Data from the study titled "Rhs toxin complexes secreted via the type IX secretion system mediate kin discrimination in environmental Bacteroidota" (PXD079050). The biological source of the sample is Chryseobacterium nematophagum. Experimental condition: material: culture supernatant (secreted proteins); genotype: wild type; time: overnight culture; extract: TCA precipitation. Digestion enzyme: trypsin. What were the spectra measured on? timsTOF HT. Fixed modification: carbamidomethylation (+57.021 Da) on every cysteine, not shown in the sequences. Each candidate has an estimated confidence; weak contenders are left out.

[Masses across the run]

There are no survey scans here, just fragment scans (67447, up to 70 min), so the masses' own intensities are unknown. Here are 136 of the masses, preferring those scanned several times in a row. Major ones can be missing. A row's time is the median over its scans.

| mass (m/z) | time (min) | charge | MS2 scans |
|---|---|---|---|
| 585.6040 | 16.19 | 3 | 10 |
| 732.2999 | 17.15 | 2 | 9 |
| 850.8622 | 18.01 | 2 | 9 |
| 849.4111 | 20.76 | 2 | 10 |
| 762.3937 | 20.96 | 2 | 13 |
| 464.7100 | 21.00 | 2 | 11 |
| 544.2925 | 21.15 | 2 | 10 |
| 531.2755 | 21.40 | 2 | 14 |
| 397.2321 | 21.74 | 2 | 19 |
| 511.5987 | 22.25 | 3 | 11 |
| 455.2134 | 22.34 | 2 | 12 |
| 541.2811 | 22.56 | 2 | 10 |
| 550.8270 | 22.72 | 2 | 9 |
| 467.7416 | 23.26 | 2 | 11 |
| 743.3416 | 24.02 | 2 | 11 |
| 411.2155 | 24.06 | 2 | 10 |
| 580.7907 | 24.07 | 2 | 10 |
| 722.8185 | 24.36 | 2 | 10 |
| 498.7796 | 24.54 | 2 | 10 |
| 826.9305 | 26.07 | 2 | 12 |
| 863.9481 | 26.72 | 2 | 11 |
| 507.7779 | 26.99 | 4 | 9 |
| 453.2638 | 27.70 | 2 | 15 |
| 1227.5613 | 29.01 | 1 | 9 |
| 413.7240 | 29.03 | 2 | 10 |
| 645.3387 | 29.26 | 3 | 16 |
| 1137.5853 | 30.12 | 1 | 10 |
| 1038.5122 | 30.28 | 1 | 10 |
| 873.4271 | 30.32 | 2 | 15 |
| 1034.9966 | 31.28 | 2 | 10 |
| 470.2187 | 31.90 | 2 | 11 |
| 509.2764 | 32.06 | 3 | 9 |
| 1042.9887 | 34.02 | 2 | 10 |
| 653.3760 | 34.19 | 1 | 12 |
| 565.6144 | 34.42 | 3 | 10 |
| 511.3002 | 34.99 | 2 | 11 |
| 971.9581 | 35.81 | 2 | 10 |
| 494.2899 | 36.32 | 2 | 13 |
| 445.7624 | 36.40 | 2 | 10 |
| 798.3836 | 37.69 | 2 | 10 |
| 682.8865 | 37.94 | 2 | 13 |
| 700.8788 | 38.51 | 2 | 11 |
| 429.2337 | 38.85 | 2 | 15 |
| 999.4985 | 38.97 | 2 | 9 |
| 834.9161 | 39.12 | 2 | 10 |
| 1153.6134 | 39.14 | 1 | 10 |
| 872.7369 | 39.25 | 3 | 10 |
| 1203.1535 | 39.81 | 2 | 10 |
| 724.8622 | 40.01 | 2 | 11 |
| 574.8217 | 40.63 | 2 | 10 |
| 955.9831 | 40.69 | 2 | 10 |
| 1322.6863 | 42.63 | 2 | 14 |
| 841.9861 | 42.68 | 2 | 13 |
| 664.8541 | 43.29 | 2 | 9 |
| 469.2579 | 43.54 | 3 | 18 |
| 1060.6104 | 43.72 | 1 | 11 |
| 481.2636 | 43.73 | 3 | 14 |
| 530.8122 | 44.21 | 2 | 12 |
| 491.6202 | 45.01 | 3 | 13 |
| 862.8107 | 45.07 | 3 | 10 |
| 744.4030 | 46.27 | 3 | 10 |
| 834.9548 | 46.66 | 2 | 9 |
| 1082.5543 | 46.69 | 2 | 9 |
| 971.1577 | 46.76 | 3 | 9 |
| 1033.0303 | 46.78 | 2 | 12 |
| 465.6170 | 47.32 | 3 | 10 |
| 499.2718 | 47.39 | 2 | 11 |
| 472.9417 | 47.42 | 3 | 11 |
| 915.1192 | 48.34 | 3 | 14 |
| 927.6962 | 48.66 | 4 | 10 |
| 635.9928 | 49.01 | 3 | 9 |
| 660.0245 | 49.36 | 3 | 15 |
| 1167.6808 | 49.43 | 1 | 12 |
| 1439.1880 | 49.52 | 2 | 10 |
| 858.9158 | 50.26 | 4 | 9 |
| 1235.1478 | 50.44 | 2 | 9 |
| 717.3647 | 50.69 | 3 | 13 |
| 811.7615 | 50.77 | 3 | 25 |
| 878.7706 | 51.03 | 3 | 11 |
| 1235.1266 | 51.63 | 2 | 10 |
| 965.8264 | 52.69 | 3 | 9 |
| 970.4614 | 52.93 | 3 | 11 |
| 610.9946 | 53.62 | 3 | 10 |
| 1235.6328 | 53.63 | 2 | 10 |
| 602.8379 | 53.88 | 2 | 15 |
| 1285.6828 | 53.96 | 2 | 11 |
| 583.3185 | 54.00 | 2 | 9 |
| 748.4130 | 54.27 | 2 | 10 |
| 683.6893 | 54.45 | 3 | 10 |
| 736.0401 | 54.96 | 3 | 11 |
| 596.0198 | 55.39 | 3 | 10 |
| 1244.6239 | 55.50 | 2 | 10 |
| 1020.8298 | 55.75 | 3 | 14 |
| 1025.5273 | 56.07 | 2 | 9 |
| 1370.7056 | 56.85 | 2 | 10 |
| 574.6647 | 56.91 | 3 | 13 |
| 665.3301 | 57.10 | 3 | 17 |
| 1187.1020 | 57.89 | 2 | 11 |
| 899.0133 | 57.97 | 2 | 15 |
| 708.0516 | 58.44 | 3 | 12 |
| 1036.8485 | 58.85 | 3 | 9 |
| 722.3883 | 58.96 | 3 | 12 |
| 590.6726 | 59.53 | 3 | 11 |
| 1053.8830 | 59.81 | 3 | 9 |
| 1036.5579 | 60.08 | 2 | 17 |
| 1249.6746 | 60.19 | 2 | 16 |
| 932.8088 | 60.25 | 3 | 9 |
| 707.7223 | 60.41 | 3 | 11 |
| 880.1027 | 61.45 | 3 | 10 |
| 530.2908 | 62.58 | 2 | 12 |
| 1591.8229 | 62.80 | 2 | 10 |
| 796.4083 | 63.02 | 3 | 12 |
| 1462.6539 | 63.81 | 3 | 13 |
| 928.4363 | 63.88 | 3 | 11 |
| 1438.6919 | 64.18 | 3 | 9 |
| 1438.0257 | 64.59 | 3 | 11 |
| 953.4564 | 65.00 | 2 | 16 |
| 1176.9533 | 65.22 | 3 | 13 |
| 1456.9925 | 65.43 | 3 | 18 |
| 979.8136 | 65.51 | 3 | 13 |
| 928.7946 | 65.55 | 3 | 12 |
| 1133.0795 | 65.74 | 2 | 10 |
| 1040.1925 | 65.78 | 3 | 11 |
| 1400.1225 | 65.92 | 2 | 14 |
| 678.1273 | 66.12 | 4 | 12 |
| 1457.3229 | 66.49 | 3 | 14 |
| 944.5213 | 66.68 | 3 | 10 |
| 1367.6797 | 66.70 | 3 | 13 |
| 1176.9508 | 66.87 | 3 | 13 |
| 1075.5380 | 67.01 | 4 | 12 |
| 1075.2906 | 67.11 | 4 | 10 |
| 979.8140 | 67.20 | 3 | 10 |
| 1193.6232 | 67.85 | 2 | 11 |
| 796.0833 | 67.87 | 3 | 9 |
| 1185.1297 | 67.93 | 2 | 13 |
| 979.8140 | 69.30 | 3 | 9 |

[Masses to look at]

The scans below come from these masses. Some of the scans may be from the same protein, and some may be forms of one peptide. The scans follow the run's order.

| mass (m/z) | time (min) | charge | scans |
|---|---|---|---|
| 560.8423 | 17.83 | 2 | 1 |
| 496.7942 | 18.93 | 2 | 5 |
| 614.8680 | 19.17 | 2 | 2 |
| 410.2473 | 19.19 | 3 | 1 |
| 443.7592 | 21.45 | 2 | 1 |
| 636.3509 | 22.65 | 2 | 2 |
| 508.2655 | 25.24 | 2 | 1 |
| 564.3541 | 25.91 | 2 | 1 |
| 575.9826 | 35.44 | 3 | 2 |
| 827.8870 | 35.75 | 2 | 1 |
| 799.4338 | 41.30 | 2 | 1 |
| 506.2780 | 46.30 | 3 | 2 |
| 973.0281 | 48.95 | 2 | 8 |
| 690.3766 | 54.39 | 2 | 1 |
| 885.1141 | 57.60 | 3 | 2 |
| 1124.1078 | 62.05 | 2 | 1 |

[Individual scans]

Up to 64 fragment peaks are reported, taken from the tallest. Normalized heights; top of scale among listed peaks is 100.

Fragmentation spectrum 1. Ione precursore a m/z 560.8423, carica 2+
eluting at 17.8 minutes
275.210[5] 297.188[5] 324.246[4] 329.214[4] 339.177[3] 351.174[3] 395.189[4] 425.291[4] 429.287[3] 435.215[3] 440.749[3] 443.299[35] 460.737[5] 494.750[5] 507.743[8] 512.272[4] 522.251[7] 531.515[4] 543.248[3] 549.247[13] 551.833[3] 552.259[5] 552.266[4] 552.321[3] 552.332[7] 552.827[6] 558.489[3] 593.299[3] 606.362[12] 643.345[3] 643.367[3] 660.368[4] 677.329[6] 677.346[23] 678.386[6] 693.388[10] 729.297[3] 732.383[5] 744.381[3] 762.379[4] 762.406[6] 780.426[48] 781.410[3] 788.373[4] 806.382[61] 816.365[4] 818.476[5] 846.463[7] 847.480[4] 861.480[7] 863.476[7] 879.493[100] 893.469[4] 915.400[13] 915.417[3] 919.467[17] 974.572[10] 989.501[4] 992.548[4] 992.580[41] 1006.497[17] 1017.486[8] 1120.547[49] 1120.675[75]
Peptide candidates:
  KIVSSYPAKK, 99%
Peak annotations: 275.210: y2, 329.214: y3-17, 425.291: y4-18, 443.299: y4, 551.833: precursor-18^2, 552.321: precursor-17^2, 606.362: y5, 660.368: b6-18, 678.386: b6, 693.388: y6, 762.406: y7-18, 780.426: y7, 818.476: a8, 846.463: b8, 861.480: y8-18, 879.493: y8, 974.572: b9, 992.580: y9, 1120.675: precursor

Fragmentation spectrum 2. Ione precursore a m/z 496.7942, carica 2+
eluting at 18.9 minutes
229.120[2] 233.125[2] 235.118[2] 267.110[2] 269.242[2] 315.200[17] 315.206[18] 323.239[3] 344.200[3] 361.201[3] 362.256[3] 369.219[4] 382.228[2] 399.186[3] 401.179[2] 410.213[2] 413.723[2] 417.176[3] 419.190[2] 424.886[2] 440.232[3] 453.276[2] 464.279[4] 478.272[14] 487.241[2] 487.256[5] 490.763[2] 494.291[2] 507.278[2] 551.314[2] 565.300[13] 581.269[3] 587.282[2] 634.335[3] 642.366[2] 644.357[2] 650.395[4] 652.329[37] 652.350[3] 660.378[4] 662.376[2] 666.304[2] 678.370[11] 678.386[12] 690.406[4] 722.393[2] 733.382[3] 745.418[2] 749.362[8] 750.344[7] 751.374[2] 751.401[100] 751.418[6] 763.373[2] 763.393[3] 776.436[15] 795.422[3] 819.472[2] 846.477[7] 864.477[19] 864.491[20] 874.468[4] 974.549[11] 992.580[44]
Against scan 1, this peptide measures about 128.10 Da lighter. Recurring here: that scan's b6 and b8. Moved by the same mass: that scan's y4 to 315.206 (y3 here), y5 to 478.272 (y4 here), y6 to 565.300 (y5 here), y7 to 652.329 (y6 here), y8 to 751.401 (y7 here).
Peptide candidates:
  KIVSSYPAK, 99%
Peak annotations: 315.206: y3, 323.239: b3-18, 478.272: y4, 565.300: y5, 650.395: a6, 652.329: y6, 660.378: b6-18, 678.386: b6, 733.382: y7-18, 751.401: y7, 846.477: b8, 864.477: y8, 992.580: precursor

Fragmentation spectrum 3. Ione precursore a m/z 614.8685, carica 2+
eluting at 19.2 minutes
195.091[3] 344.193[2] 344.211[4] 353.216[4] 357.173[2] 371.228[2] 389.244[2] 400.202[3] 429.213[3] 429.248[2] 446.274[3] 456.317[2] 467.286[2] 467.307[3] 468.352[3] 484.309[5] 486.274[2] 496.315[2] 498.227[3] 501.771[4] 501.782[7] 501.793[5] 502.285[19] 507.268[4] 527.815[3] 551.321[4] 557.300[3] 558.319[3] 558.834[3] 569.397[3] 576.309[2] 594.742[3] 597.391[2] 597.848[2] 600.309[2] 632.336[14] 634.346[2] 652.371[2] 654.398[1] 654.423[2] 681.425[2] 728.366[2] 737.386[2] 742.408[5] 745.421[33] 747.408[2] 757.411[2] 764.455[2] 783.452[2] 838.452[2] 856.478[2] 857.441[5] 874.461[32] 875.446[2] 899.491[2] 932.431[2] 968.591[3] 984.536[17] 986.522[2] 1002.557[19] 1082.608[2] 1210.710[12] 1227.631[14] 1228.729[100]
Peptide candidates:
  LIKELGEGKNK, 99%
Peak annotations: 353.216: internal IKE-18, 371.228: internal IKE, 389.244: y3, 429.248: y4-17, 446.274: y4, 456.317: a4, 467.286: b4-17, 484.309: b4, 501.782: y9^2, 557.300: y5-18, 558.319: y10^2, 569.397: a5, 597.391: b5, 632.336: y6, 654.423: b6, 745.421: y7, 783.452: b7, 857.441: y8-17, 874.461: y8, 968.591: b9, 984.536: y9-18, 1002.557: y9, 1082.608: b10, 1228.729: precursor

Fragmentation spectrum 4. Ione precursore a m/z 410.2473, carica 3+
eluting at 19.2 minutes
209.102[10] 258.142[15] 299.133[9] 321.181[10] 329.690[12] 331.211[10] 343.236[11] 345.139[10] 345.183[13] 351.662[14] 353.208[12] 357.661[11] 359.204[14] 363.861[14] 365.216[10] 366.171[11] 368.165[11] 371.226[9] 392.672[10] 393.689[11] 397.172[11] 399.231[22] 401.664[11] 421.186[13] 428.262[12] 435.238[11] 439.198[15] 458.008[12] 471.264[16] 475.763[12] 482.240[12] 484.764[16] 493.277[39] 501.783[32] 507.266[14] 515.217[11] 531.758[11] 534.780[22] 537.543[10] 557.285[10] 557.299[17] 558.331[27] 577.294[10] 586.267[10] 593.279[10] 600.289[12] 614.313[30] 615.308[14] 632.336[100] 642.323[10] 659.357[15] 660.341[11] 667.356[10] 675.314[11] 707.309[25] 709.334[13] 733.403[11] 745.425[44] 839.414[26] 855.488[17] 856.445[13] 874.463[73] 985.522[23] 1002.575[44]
The same neutral mass as scan 3, in a different charge state and at about the same time. The peaks in common include that scan's y6, y7, y8, y9, y9^2 and y10^2.
Peptide candidates:
  LIKELGEGKNK, 99%
Peak annotations: 428.262: y4-18, 493.277: y9-17^2, 501.783: y9^2, 557.299: y5-18, 558.331: y10^2, 615.308: y6-17, 632.336: y6, 745.425: y7, 856.445: y8-18, 874.463: y8, 985.522: y9-17, 1002.575: y9

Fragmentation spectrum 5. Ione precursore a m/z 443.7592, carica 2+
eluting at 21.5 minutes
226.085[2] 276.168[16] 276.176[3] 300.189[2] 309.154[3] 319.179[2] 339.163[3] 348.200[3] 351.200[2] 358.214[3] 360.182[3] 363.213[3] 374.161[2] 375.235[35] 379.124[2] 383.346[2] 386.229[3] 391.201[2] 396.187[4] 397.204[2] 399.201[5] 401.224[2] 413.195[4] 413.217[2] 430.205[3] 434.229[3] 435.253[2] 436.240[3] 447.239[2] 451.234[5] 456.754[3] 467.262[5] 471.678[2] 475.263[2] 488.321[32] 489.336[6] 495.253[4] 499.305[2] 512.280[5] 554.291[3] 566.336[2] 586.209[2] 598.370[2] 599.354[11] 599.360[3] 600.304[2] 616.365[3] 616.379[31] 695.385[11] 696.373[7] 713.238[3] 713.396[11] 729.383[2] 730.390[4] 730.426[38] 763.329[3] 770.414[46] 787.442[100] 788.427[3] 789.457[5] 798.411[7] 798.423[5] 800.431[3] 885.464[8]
Peptide candidates:
  VGNQLVTR, 99%
Peak annotations: 276.168: y2, 358.214: y3-17, 375.235: y3, 399.201: b4, 413.217: internal GNQL, 435.253: precursor-17^2, 488.321: y4, 495.253: b5-17, 512.280: b5, 598.370: y5-18, 599.354: y5-17, 616.379: y5, 695.385: b7-17, 713.396: y6-17, 730.426: y6, 770.414: y7-17, 787.442: y7

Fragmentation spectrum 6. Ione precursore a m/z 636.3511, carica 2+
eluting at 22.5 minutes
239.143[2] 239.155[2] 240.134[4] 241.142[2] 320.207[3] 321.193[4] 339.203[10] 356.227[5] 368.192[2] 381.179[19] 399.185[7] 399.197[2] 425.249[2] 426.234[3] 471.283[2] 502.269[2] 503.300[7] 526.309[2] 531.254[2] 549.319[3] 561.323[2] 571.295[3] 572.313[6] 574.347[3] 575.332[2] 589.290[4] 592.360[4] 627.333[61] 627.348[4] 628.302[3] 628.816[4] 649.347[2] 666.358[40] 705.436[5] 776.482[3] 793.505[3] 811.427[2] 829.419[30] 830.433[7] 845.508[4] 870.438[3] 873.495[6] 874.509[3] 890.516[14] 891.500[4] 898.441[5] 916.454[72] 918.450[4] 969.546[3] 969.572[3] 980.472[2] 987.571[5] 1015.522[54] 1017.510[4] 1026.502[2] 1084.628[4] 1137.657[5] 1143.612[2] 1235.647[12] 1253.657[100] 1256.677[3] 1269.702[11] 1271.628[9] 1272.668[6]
Peptide candidates:
  QKVSYYTQVR, 90%
Peak annotations: 240.134: b2-17, 339.203: b3-17, 356.227: b3, 425.249: b4-18, 426.234: b4-17, 572.313: y9^2, 627.333: precursor-18^2, 666.358: y5, 829.419: y6, 870.438: b7, 898.441: y7-18, 916.454: y7, 1015.522: y8, 1143.612: y9

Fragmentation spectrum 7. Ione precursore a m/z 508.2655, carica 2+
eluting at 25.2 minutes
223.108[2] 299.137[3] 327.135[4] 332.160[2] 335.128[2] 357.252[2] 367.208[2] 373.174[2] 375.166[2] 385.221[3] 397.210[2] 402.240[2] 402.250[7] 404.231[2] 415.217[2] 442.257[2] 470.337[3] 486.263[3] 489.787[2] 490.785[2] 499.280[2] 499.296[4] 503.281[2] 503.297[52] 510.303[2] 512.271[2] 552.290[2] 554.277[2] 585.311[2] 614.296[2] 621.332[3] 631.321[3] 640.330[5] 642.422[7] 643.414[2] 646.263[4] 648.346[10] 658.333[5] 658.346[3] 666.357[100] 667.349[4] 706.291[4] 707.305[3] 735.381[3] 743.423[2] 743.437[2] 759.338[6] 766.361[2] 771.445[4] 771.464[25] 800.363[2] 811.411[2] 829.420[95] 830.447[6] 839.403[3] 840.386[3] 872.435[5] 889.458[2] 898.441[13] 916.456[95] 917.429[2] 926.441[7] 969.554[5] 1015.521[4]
Relative to scan 6, the neutral mass is about 256.17 Da lighter. The peaks in common include scan 6's y5, y6 and y7.
Peptide candidates:
  VSYYTQVR, 99%
Peak annotations: 327.135: internal YY, 332.160: b3-18, 385.221: y3-17, 402.250: y3, 415.217: y6^2, 486.263: y4-17, 503.297: y4, 648.346: y5-18, 666.357: y5, 811.411: y6-18, 829.420: y6, 898.441: y7-18, 916.456: y7, 1015.521: precursor
Another precursor seems to contribute: DKEATILPK (2+, m/z 507.80): 357.252: y3, 373.174: b3, 470.337: y4, 642.422: y6, 658.346: b6, 771.464: y7

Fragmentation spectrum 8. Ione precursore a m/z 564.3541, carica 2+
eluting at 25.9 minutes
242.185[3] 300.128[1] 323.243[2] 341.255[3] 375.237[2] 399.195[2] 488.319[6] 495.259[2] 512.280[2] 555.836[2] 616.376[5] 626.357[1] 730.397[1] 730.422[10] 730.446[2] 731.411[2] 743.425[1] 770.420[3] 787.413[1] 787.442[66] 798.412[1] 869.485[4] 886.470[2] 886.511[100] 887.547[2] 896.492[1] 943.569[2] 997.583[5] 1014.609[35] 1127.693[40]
Compared with scan 5, the neutral mass is about 241.19 Da heavier. Recurring here: scan 5's y3, y4, y5, y6 and y7.
Peptide candidates:
  IKVGNQLVTR, 99%
Peak annotations: 242.185: b2, 300.128: internal GNQ, 323.243: b3-18, 341.255: b3, 375.237: y3, 399.195: internal VGNQ, 488.319: y4, 555.836: precursor-17^2, 616.376: y5, 730.422: y6, 770.420: y7-17, 787.442: y7, 869.485: y8-17, 886.511: y8, 997.583: y9-17, 1014.609: y9, 1127.693: precursor

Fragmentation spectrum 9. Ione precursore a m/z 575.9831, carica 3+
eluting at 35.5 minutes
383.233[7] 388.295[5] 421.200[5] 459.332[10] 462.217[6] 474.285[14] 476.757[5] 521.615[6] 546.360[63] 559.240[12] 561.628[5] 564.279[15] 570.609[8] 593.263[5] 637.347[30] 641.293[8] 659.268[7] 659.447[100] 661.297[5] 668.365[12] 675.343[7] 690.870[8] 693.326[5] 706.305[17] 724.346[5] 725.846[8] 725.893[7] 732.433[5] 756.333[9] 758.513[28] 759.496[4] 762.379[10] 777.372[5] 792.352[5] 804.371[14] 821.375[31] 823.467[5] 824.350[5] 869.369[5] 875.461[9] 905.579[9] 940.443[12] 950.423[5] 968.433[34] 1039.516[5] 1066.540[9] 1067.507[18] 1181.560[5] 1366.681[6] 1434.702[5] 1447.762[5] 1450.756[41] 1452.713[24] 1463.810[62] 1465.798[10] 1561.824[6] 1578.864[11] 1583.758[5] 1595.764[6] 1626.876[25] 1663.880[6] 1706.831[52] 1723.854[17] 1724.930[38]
Peptide candidates:
  VYKEGDEFVISALKK, 99%
Peak annotations: 388.295: y3, 459.332: y4, 546.360: y5, 659.447: y6, 668.365: y12^2, 758.513: y7, 821.375: b7, 905.579: y8, 940.443: a8, 950.423: b8-18, 968.433: b8, 1039.516: a9, 1067.507: b9, 1434.702: b13-17, 1463.810: y13, 1561.824: b14-18, 1626.876: y14
Another precursor seems to contribute: FKAEVYILSKEEGGR (3+, m/z 575.98): 675.343: y6, 762.379: y7, 875.461: y8, 1450.756: y13

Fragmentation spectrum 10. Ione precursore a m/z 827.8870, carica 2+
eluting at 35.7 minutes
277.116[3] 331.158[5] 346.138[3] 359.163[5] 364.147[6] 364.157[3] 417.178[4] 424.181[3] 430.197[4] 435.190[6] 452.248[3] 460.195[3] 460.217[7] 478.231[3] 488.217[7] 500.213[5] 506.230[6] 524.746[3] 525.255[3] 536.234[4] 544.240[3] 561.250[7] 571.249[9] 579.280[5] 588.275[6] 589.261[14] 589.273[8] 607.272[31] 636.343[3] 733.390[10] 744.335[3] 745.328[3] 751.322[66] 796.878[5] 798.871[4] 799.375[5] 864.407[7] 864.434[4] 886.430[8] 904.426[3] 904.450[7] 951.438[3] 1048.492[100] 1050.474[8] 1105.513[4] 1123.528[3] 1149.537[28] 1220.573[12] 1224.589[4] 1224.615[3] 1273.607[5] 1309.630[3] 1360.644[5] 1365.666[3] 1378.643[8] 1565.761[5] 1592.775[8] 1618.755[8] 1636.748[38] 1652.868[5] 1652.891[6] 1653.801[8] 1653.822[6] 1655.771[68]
Peptide candidates:
  GTGGSATTGTMPLNDFK, 90%
Peak annotations: 506.230: y4-17, 636.343: y5, 733.390: y6, 799.375: y16^2, 864.434: y7, 1105.513: y10-18, 1123.528: y10, 1224.589: y11

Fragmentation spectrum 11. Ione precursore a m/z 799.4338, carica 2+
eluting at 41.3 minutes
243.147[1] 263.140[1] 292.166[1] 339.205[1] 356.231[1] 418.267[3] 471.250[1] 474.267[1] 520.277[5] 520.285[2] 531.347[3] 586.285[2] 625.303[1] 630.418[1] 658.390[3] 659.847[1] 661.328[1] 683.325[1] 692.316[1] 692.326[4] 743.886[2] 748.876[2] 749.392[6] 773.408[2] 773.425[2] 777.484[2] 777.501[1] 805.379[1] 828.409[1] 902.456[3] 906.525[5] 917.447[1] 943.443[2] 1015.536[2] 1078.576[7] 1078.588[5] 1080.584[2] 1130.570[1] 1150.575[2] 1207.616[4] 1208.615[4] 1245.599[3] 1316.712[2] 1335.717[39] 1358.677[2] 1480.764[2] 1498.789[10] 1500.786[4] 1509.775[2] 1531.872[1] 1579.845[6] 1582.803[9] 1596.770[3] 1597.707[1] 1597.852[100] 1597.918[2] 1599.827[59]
Peptide candidates:
  VYKEGDEFVISALK, 99%
Peak annotations: 263.140: b2, 418.267: y4, 520.277: b4, 531.347: y5, 625.303: b11-18^2, 630.418: y6, 659.847: y12-17^2, 661.328: b12-17^2, 692.326: b6, 777.484: y7, 906.525: y8, 1078.576: y10, 1207.616: y11, 1208.615: y11 iso1, 1335.717: y12, 1480.764: y13-18, 1498.789: y13, 1597.852: precursor

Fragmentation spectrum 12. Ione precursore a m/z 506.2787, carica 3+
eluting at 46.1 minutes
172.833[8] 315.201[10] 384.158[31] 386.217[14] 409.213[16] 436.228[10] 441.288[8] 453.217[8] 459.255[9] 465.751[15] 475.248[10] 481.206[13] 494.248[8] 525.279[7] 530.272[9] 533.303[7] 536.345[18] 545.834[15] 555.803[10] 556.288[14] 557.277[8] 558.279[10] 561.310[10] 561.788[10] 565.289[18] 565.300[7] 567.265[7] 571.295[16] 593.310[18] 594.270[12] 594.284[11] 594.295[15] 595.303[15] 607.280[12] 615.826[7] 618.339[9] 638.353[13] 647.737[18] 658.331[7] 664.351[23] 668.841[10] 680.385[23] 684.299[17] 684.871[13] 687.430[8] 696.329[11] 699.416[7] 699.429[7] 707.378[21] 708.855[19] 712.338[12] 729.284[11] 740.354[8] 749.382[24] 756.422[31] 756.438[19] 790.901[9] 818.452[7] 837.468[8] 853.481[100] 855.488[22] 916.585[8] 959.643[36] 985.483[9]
Peptide candidates:
  MKFSVAPGYYLLK, 99%
Peak annotations: 384.158: internal GYY, 481.206: internal PGYY, 494.248: b4, 536.345: y4, 555.803: y10^2, 593.310: b5, 594.295: internal PGYYL, 664.351: b6, 684.871: y12-17^2, 699.416: y5, 707.378: internal PGYYLL, 756.422: y6, 853.481: y7

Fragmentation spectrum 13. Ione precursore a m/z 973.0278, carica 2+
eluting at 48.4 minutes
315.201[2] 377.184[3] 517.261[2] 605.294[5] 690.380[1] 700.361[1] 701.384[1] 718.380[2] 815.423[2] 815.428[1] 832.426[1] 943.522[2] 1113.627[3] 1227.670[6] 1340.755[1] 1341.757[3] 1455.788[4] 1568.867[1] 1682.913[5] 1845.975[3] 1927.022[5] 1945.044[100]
Peptide candidates: unknown

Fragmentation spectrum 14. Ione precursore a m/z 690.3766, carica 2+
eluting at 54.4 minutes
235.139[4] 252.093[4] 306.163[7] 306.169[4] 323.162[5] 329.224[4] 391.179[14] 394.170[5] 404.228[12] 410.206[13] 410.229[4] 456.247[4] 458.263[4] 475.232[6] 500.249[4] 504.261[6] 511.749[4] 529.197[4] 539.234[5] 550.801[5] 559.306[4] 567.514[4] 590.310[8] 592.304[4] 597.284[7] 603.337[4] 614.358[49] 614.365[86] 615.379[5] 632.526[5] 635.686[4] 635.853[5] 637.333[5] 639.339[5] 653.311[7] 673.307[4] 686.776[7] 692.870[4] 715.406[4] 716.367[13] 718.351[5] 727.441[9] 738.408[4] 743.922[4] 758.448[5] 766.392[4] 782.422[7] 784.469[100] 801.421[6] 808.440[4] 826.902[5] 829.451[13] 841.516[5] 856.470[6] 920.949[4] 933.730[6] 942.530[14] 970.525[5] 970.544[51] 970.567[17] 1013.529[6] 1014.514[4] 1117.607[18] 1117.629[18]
Peptide candidates:
  YVFWGIPITQR, 99%
Peak annotations: 235.139: a2, 391.179: internal FWG, 404.228: y3, 410.206: b3, 504.261: internal FWGI, 550.801: y9-17^2, 559.306: y9^2, 614.365: y5, 653.311: b5, 727.441: y6, 766.392: b6, 784.469: y7, 970.544: y8, 1117.607: y9

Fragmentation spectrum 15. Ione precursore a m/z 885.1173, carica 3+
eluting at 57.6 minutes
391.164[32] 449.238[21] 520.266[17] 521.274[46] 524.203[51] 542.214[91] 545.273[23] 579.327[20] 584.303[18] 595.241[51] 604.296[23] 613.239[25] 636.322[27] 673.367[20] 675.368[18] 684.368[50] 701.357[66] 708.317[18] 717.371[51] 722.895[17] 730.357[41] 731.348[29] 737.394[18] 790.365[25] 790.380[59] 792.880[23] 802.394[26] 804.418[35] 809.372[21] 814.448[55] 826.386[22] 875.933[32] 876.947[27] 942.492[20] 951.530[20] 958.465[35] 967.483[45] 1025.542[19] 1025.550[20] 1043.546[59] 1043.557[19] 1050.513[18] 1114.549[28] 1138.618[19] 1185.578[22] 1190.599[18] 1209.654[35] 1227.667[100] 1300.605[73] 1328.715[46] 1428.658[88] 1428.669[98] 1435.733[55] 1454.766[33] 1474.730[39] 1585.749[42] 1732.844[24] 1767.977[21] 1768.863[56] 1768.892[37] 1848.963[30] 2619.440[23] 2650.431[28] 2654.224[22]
Peptide candidates:
  YIGPNGVLQTLAADQYDVWSNTVK selected as M+1, 65%
  YIGPNGVLQTLAADQYDVWSN[Deamidated]TVK, 10%
The 1 Da shift has two readings: isotope or deamidation.
Peak annotations, assuming the first: 545.273: b5, 673.367: a7, 701.357: b7, 717.371: y6-17, 814.448: b8, 942.492: b9, 967.483: y17-18^2, 1025.542: b10-18, 1043.557: b10, 1138.618: b11-18, 1209.654: b12-18, 1227.667: b12

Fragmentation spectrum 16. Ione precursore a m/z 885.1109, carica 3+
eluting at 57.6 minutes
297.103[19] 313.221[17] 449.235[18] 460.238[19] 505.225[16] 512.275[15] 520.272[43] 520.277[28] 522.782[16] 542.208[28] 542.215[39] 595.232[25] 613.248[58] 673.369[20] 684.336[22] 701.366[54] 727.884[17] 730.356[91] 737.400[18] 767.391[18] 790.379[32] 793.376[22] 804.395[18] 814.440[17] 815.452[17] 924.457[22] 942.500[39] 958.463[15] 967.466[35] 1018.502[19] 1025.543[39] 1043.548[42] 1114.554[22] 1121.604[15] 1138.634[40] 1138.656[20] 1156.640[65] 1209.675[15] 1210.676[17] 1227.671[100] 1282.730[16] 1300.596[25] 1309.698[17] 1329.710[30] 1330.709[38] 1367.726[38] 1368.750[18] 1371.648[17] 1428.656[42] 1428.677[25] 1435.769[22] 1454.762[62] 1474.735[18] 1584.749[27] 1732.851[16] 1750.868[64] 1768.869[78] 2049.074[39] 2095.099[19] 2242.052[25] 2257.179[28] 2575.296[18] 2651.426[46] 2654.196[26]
Peptide candidates:
  YIGPNGVLQTLAADQYDVWSN[Deamidated]TVK, 50%
  YIGPNGVLQTLAADQ[Deamidated]YDVWSNTVK, 20%
  YIGPNGVLQTLAADQYDVWSNTVK selected as M+1, 10%
The 1 Da shift has two readings: isotope or deamidation.
Peak annotations, assuming the first: 673.369: a7, 684.336: b7-17, 701.366: b7, 814.440: b8, 942.500: b9, 1025.543: b10-18, 1043.548: b10, 1138.634: b11-18, 1156.640: b11, 1209.675: b12-18, 1210.676: b12-18 iso1, 1227.671: b12

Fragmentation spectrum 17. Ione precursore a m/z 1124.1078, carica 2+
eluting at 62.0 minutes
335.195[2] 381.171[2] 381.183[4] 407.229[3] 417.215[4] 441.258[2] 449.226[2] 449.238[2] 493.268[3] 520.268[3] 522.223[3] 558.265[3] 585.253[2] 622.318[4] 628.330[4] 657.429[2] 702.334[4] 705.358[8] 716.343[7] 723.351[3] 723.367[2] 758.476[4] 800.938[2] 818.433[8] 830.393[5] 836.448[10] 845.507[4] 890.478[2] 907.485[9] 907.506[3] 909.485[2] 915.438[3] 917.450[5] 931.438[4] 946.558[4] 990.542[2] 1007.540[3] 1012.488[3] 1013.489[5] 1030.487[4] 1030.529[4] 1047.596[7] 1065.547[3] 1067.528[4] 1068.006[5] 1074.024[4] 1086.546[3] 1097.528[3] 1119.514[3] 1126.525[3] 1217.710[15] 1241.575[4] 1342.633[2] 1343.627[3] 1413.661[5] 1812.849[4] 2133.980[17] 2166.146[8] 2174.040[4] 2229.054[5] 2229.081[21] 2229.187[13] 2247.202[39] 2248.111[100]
Peptide candidates:
  SDASQ[Deamidated]LLNTVGLTTSTAVLGAVK, 85%
Peak annotations: 585.253: b6-18, 657.429: y7, 716.343: b7, 758.476: y8, 830.393: b8, 845.507: y9, 931.438: b9, 946.558: y10, 1012.488: b10-18, 1013.489: b10-17, 1030.487: b10, 1047.596: y11, 1217.710: y13, 2247.202: precursor

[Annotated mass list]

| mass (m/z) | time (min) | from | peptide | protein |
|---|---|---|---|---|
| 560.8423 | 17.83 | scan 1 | KIVSSYPAKK | DUF4270 family protein (A0A3M7L9W1) |
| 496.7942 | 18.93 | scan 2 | KIVSSYPAK | DUF4270 family protein (A0A3M7L9W1) |
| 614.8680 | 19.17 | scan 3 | LIKELGEGKNK | T9SS C-terminal target domain-containing protein (A0A3M7L7E2) |
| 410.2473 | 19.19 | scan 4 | LIKELGEGKNK | T9SS C-terminal target domain-containing protein (A0A3M7L7E2) |
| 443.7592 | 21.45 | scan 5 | VGNQLVTR | T9SS C-terminal target domain-containing protein (A0A3M7L7E2) |
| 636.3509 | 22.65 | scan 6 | QKVSYYTQVR | DUF4270 family protein (A0A3M7L9W1) |
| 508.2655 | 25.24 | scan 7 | VSYYTQVR | DUF4270 family protein (A0A3M7L9W1) |
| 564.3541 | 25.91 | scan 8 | IKVGNQLVTR | T9SS C-terminal target domain-containing protein (A0A3M7L7E2) |
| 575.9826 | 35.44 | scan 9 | VYKEGDEFVISALKK | T9SS C-terminal target domain-containing protein (A0A3M7L7E2) |
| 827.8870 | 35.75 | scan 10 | GTGGSATTGTMPLNDFK | T9SS C-terminal target domain-containing protein (A0A3M7L7E2) |
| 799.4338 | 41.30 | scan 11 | VYKEGDEFVISALK | T9SS C-terminal target domain-containing protein (A0A3M7L7E2) |
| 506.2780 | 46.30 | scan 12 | MKFSVAPGYYLLK | T9SS C-terminal target domain-containing protein (A0A3M7L7E2) |
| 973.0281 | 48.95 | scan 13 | unlabelled | - |
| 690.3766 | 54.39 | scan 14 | YVFWGIPITQR | T9SS C-terminal target domain-containing protein (A0A3M7L7E2) |
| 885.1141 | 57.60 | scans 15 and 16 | YIGPNGVLQTLAADQYDVWSNTVK selected as M+1 (uncertain) | T9SS C-terminal target domain-containing protein (A0A3M7L7E2), if the peptide is right |
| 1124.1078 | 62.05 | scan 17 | SDASQ[Deamidated]LLNTVGLTTSTAVLGAVK | DUF4270 family protein (A0A3M7L9W1) |

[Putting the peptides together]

- Scans 1, 2, 6, 7 and 17: 5 peptides of DUF4270 family protein (D1632_15710, A0A3M7L9W1). These scans cover residues 64-86, 93-102 and 150-159 of its 522 residues.
- Scans 3, 4, 5, 8, 9, 10, 11, 12 and 14: 8 peptides of T9SS C-terminal target domain-containing protein (D1632_13735, A0A3M7L7E2). These scans cover residues 196-212, 376-386, 725-739 and 752-785 of its 789 residues. Scans 15 and 16 may belong here too.